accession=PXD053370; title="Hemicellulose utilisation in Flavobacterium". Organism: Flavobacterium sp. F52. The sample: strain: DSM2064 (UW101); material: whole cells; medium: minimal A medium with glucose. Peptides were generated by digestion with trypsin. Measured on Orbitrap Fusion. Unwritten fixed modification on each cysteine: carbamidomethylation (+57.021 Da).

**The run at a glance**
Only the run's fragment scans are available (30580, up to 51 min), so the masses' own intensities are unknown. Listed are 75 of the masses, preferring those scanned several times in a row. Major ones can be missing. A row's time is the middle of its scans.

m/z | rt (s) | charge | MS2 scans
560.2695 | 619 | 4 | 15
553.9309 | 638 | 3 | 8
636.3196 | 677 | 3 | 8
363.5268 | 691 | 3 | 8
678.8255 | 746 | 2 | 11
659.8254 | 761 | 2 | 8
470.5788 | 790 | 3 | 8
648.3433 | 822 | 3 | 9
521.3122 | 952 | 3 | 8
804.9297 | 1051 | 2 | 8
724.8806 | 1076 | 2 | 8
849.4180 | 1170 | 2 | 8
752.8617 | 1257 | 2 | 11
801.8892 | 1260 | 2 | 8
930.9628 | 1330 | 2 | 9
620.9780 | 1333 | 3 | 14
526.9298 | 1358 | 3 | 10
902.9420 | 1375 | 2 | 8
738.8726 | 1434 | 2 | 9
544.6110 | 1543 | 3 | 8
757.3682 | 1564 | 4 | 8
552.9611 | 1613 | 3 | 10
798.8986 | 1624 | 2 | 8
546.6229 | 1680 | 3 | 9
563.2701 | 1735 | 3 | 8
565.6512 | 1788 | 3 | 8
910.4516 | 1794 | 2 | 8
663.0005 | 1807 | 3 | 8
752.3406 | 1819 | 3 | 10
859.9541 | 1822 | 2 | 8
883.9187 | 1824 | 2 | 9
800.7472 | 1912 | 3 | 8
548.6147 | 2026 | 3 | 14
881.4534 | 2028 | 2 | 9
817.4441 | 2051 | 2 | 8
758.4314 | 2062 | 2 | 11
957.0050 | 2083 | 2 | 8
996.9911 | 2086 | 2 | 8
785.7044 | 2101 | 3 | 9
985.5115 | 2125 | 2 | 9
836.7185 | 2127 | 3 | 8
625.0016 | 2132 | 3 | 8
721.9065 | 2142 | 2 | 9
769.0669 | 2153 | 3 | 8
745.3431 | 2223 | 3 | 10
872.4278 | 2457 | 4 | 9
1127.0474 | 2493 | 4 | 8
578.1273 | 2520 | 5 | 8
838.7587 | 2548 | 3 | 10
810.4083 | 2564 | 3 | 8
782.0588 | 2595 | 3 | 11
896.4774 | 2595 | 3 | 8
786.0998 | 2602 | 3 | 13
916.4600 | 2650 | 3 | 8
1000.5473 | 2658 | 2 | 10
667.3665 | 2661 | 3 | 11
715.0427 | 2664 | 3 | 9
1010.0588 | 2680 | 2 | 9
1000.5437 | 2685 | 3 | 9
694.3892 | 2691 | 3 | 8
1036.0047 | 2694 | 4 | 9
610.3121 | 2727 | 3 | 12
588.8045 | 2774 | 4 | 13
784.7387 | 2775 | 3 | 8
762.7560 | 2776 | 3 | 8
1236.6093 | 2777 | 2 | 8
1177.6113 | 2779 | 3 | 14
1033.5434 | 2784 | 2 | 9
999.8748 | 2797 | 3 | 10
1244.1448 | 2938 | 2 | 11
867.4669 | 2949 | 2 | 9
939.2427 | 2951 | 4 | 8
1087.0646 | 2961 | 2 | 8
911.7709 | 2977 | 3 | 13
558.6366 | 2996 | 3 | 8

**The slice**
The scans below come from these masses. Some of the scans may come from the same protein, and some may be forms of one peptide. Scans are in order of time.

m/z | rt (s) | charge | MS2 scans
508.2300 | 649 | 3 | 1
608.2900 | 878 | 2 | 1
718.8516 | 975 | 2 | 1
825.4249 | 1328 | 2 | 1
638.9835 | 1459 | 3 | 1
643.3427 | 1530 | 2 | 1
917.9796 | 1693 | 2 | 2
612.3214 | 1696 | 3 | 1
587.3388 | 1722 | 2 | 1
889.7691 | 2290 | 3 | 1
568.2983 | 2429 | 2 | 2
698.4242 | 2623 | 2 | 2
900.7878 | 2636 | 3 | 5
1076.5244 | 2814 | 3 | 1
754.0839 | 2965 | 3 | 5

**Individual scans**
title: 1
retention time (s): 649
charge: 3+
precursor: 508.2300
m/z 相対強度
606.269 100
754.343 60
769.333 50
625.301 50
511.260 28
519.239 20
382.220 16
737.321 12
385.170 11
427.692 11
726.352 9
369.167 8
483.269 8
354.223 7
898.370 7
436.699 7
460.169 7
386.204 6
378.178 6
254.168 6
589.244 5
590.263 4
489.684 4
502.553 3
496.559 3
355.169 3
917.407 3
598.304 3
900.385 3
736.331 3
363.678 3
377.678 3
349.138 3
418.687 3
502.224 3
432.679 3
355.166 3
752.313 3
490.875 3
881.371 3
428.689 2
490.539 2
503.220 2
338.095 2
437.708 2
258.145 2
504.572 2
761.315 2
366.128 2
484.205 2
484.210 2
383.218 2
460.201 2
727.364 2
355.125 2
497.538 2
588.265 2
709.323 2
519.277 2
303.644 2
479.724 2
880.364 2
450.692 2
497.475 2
Interpreted peaks:
ion	m/z
y2-NH3	258.15
a4	354.22
int YSD	366.13
b7-NH3++	369.17
b7++	377.68
b4	382.22
y6++	385.17
y3-H2O	386.20
b8-NH3++	450.69
a5	483.27
precursor-H2O+++	502.22
precursor-NH3+++	502.55
b5	511.26
y4	519.24
y5-H2O	588.27
y5-NH3	589.24
y5	606.27
b6	625.30
a7	726.35
b7-H2O	736.33
b7-NH3	737.32
y6-NH3	752.31
b7	754.34
y6	769.33
y7-H2O	880.36
y7	898.37
b8-NH3	900.39
b8	917.41
Putative IDs:
- RPGAENEYSDEQK | confident

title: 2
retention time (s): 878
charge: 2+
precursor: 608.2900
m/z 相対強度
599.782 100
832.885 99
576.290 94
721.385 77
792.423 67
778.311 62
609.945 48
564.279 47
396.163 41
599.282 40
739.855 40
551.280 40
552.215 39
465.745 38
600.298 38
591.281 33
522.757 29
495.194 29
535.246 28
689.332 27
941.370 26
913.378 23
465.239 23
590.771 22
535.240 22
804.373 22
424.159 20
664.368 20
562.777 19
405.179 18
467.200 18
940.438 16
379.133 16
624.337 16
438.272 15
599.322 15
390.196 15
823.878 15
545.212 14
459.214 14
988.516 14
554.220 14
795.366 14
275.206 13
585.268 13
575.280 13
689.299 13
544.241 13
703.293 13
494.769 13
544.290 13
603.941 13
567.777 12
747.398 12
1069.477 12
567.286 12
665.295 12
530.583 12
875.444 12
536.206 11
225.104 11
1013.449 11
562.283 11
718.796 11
Interpreted peaks:
ion	m/z
b3	405.18
b9++	535.24
y5	551.28
b4	552.22
precursor-CH4SO++	576.29
precursor-H2O++	599.28
precursor-NH3++	599.78
y6	664.37
b5	665.30
y7-CH4SO	747.40
y8	940.44
b9	1069.48
Putative IDs:
- M[Oxidation]KEM[Oxidation]IPSYGK | confident

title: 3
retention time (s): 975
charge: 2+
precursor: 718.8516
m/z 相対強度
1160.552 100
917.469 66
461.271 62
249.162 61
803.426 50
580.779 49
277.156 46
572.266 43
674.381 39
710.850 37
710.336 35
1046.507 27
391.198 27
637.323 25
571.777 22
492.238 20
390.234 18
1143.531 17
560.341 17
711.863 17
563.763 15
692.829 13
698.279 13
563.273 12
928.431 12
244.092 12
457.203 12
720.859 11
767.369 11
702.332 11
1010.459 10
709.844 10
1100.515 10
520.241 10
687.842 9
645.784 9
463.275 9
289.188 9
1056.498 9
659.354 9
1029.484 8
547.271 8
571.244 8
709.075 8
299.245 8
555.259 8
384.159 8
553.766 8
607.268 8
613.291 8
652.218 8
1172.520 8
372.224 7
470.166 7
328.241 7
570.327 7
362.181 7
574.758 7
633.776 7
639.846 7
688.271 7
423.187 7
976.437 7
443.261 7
Interpreted peaks:
ion	m/z
int NE	244.09
a2	249.16
b2	277.16
y3	289.19
y4-H2O	372.22
y4	390.23
b3	391.20
y5-H2O	443.26
int NENV	457.20
y5	461.27
b4	520.24
y6	560.34
y11-H2O++	571.78
y11-NH3++	572.27
y11++	580.78
y12++	637.32
y7	674.38
precursor-H2O++	709.84
precursor-NH3++	710.34
y8	803.43
y9	917.47
b8	976.44
y10	1046.51
y11-NH3	1143.53
y11	1160.55
Putative IDs:
- YINENENVATAAK | confident

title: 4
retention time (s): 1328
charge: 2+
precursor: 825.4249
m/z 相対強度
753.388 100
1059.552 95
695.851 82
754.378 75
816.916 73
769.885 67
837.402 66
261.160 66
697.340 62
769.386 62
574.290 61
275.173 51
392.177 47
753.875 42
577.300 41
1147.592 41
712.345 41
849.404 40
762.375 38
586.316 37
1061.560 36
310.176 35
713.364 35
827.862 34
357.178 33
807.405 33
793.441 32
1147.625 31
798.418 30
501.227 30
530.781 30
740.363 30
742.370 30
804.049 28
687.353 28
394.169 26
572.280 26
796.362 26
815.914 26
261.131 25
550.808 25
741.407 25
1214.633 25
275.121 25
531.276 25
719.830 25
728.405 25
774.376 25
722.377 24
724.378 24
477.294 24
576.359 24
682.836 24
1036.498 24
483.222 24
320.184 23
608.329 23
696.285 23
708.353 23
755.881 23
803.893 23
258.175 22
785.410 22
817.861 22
Interpreted peaks: -
Putative IDs: unknown

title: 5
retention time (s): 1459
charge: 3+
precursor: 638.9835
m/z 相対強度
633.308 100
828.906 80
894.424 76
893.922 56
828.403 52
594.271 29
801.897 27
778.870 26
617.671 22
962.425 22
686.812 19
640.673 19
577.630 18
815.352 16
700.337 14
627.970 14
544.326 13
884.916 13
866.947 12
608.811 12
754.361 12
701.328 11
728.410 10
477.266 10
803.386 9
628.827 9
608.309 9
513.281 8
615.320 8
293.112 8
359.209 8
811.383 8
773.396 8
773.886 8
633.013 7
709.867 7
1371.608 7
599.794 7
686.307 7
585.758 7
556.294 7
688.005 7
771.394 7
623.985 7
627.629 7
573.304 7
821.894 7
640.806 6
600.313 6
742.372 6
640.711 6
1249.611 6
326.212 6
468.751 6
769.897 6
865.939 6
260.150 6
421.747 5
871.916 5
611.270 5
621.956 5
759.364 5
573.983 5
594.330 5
Interpreted peaks:
ion	m/z
int YE	293.11
b3	359.21
b9-NH3++	468.75
b9++	477.27
b5	544.33
y9-NH3++	585.76
y9++	594.27
b11-NH3++	599.79
b11++	608.31
b11++ isotope	608.81
precursor-NH3+++	633.31
y11++	686.31
b7	728.41
b13++	754.36
y13++	778.87
b14++	811.38
y6	815.35
y14++	828.40
y14++ isotope	828.91
b15++	884.92
y15++	893.92
y15++ isotope	894.42
y7	962.43
y11	1371.61
Putative IDs:
- KMVGKPSPQFDYENFK | confident

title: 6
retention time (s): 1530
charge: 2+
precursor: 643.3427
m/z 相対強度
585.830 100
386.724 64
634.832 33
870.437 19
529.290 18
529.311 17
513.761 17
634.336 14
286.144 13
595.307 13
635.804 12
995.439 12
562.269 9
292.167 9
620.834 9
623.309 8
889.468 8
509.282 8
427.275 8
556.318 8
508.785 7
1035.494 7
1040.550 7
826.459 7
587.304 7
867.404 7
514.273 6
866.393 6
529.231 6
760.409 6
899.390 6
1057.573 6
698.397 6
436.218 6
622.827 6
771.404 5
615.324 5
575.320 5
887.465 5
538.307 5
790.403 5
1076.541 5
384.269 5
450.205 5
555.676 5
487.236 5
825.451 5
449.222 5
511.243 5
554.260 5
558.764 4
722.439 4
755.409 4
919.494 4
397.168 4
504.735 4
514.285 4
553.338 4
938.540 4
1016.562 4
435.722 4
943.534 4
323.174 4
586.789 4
Interpreted peaks:
ion	m/z
y6++	386.72
y3-NH3	427.28
y7-NH3++	435.72
y9++	529.29
y4-NH3	556.32
y10++	585.83
precursor-H2O++	634.34
precursor-NH3++	634.83
y6-NH3	755.41
y7-NH3	870.44
y7	887.47
y9-NH3	1040.55
y9	1057.57
Putative IDs:
- DLGIDAQELRR | confident

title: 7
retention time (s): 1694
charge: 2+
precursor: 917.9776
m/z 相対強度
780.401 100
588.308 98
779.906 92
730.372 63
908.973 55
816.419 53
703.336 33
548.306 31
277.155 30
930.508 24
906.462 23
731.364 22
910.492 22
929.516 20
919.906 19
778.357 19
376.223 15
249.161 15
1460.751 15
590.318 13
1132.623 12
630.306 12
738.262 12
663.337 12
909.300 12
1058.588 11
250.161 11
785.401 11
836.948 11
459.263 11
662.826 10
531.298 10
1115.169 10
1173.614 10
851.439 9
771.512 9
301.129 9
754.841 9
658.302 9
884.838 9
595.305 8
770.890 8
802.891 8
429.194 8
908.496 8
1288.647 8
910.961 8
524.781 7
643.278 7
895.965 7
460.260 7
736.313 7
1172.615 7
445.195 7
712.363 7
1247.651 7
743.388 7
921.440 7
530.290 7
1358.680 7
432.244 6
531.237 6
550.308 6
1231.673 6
Interpreted peaks:
ion	m/z
a2	249.16
b2	277.16
b3	376.22
b4-H2O	459.26
b5-H2O	530.29
b5	548.31
y5	588.31
b6	663.34
y6	703.34
y13++	730.37
y14-H2O++	770.89
b7	778.36
y14++	779.91
y14++ isotope	780.40
y7	816.42
b8	906.46
precursor-H2O++	908.97
y8	929.52
b10	1132.62
y10	1172.62
y10 isotope	1173.61
b11	1247.65
y12	1358.68
Putative IDs:
- YIVTADDKLIDGQVER | confident

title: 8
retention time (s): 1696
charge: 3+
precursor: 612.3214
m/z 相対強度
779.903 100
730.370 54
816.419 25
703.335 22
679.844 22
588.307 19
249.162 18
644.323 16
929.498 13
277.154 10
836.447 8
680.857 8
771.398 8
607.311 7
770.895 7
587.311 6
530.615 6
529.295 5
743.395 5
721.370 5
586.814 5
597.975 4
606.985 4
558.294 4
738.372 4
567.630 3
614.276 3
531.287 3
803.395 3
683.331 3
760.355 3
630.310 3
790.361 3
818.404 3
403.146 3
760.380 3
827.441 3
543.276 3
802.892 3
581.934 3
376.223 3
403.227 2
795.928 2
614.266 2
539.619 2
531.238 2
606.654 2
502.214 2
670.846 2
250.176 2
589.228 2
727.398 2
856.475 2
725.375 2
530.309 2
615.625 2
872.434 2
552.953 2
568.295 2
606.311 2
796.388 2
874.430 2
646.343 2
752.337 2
Same neutral mass as scan 7, in a different charge state and at about the same time. Shared peaks include that scan's b2, b3, y5, y6, y7, y8, y13++ and y14++.
Interpreted peaks:
ion	m/z
a2	249.16
b2	277.15
b3	376.22
int TADD	403.15
y3	403.23
y9++	529.30
y4	531.29
b10-NH3++	558.29
y10++	586.81
y10++ isotope	587.31
y5	588.31
precursor-H2O+++	606.31
y11++	644.32
y12-H2O++	670.85
y12++	679.84
y6	703.34
y13-H2O++	721.37
y13++	730.37
b7-H2O	760.36
y14-H2O++	770.90
y14-NH3++	771.40
y14++	779.90
y7	816.42
y15-H2O++	827.44
y15++	836.45
y8	929.50
Putative IDs:
- YIVTADDKLIDGQVER | confident

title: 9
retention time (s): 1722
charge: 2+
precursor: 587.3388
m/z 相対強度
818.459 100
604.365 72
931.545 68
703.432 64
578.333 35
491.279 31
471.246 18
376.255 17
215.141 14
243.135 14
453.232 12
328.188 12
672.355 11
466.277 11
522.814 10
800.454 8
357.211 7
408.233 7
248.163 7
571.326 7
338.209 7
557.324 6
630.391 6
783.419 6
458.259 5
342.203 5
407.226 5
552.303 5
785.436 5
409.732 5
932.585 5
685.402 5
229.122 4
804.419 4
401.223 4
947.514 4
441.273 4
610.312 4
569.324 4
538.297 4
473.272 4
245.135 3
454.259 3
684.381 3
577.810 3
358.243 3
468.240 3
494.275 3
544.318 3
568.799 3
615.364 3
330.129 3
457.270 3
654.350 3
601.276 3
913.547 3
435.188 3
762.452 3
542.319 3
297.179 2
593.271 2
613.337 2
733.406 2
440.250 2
Interpreted peaks:
ion	m/z
a2	215.14
b2	243.14
y2	248.16
int LDV	328.19
b3-H2O	338.21
int LLD	342.20
int IDK	357.21
y3-H2O	358.24
y3	376.26
y7-NH3++	401.22
y7++	409.73
int LLDV	441.27
b4-H2O	453.23
y8-H2O++	457.27
int IDKT	458.26
y8++	466.28
b4	471.25
y4-H2O	473.27
y4	491.28
y9++	522.81
b5-H2O	552.30
precursor-H2O++	578.33
y5	604.37
y6	703.43
y7-H2O	800.45
y7	818.46
y8-H2O	913.55
y8	931.55
Putative IDs:
- ELLDVIDKTK | confident

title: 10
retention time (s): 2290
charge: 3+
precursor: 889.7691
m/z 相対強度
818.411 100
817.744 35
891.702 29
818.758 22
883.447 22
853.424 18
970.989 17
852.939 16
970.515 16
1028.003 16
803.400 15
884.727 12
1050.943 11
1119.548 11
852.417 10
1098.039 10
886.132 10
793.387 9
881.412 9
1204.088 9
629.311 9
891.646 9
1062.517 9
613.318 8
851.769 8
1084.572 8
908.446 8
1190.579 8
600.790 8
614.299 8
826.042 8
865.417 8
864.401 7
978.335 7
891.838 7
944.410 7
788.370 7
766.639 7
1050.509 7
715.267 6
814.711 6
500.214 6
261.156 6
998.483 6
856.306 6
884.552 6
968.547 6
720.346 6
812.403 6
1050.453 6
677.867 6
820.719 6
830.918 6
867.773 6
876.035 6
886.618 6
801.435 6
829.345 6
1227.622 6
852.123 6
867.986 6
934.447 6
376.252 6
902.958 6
Interpreted peaks: -
Putative IDs: unassigned

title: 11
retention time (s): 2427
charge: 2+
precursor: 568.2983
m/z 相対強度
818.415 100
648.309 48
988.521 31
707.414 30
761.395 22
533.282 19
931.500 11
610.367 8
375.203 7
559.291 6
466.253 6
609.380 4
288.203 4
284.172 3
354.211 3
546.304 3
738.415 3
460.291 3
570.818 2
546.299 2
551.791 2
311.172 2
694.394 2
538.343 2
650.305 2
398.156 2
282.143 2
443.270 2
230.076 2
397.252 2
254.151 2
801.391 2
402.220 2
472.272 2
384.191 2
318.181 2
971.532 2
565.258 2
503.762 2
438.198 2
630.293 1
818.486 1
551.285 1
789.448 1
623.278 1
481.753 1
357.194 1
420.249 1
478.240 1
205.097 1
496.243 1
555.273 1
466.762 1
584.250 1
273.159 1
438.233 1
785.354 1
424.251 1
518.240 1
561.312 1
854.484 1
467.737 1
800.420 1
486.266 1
Interpreted peaks:
ion	m/z
b2	205.10
int DN	230.08
y2	288.20
b3	318.18
b4-H2O	357.19
b4	375.20
y3-NH3	402.22
y8++	466.25
y4	533.28
precursor-H2O++	559.29
y5-H2O	630.29
y5	648.31
y6	761.40
y7-NH3	801.39
y7	818.42
y8	931.50
y9	988.52
Putative IDs:
- FGLGLDNMLR | confident
Protein: Uridine phosphorylase (NU08_2254, A0A444VYV0, Flavobacterium anhuiense)

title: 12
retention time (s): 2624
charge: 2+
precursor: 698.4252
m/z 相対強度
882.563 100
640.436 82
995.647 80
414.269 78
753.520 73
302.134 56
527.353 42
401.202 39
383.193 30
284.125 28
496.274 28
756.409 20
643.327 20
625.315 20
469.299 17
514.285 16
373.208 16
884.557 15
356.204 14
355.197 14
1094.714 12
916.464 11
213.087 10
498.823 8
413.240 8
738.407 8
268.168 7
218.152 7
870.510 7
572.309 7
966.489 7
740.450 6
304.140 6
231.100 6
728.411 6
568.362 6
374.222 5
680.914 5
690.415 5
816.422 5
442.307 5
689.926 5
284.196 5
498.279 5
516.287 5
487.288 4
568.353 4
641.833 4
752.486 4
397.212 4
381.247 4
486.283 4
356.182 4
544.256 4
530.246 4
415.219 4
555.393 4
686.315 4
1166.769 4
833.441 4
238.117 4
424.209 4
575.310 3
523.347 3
Interpreted peaks:
ion	m/z
b2-H2O	213.09
y2	218.15
b3-H2O	284.13
int AVL	284.20
b3	302.13
a4	373.21
int LPVA	381.25
b4-H2O	383.19
b4	401.20
int AVLE	413.24
y4	414.27
int LEIL	469.30
b5-H2O	496.27
b5	514.29
y5	527.35
b6-H2O	625.32
y6	640.44
b6	643.33
a7	728.41
b7-H2O	738.41
y7	753.52
b7	756.41
y8	882.56
y9	995.65
y10	1094.71
Putative IDs:
- ETAVLEILLPVAK | confident

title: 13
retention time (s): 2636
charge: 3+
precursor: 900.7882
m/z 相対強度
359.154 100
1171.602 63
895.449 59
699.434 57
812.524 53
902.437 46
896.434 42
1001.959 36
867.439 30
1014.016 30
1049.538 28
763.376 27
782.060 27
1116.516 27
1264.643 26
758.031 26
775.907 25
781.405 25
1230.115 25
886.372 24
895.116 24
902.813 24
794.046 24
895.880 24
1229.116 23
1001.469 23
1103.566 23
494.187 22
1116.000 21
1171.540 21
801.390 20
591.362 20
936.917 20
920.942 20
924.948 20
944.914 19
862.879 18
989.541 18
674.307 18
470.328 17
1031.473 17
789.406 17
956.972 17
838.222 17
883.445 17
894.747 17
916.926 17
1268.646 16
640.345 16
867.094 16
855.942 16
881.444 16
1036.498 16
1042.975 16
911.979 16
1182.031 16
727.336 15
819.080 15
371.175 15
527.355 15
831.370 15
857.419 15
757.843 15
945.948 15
Interpreted peaks:
ion	m/z
b4	359.15
y4	470.33
y5	527.36
b7	674.31
y7	699.43
y8	812.52
b17-H2O++	886.37
precursor-NH3+++	895.12
precursor-NH3+++ isotope	895.45
b18++	944.91
b19++	1001.47
y19++	1014.02
b20-H2O++	1042.98
y20++	1049.54
b22++	1116.00
y22++	1171.60
y23++	1229.12
y24++	1264.64
b25-H2O++	1268.65
Putative IDs:
- TAADPFASADNHDSLFEVLTAGPIIK | fairly confident

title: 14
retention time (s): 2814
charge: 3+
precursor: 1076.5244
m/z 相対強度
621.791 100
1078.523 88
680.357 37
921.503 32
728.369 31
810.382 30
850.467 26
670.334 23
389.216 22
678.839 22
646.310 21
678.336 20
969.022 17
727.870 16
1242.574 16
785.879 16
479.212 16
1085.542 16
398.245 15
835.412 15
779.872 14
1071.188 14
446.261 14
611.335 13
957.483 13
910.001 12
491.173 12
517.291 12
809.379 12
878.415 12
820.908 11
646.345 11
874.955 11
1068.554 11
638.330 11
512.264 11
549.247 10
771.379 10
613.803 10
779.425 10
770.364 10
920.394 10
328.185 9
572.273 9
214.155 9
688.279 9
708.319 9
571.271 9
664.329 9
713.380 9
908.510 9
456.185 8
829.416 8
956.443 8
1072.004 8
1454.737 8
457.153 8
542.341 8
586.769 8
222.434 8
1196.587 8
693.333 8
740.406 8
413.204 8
Interpreted peaks: -
Putative IDs: no confident match
Several fragments fit a peptide of similar m/z: QIFQEYFTNAIVDVQEDTYAAVYATTPK [z=3] - b3 389.22, y4 446.26, y6 680.36, y7 779.43, b6 809.38, y8 850.47, y9 921.50, b10 1242.57, b12 1454.74

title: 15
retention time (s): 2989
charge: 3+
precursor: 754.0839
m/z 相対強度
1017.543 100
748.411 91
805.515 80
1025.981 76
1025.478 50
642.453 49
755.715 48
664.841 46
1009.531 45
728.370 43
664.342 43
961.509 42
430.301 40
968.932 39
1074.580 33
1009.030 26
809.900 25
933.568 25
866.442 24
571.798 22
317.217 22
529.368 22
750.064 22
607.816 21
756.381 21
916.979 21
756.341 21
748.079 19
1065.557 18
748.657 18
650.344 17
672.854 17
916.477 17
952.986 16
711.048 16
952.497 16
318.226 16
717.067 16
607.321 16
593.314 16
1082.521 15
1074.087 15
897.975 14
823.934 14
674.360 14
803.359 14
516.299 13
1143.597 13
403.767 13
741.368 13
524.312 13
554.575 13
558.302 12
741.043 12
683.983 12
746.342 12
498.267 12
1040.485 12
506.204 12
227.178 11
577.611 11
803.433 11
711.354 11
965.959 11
Interpreted peaks:
ion	m/z
b2	227.18
y3	317.22
y4	430.30
b8++	498.27
y9++	524.31
y5	529.37
b9++	571.80
b10++	607.32
y6	642.45
b11++	664.34
b11++ isotope	664.84
b12++	728.37
precursor-H2O+++	748.08
precursor-NH3+++	748.41
y7	805.52
b13++	809.90
b14++	866.44
y8	933.57
y16-NH3++	952.50
y17-NH3++	1009.03
y17-NH3++ isotope	1009.53
y17++	1017.54
y18-NH3++	1065.56
y18++	1074.09
y18++ isotope	1074.58
Putative IDs:
- ILLQFHQDFANQYLVILGK | confident

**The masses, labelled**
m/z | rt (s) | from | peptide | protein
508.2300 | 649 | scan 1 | RPGAENEYSDEQK | -
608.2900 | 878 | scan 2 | M[Oxidation]KEM[Oxidation]IPSYGK | -
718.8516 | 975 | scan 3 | YINENENVATAAK | -
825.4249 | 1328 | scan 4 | not assigned | -
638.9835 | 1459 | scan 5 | KMVGKPSPQFDYENFK | -
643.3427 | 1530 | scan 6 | DLGIDAQELRR | -
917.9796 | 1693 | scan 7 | YIVTADDKLIDGQVER | -
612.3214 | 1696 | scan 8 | YIVTADDKLIDGQVER | -
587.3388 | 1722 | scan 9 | ELLDVIDKTK | -
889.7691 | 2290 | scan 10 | not assigned | -
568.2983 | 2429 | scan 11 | FGLGLDNMLR | Uridine phosphorylase (A0A444VYV0)
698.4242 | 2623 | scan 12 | ETAVLEILLPVAK | -
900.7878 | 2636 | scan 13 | TAADPFASADNHDSLFEVLTAGPIIK | -
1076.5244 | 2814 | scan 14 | not assigned | -
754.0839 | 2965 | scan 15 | ILLQFHQDFANQYLVILGK | -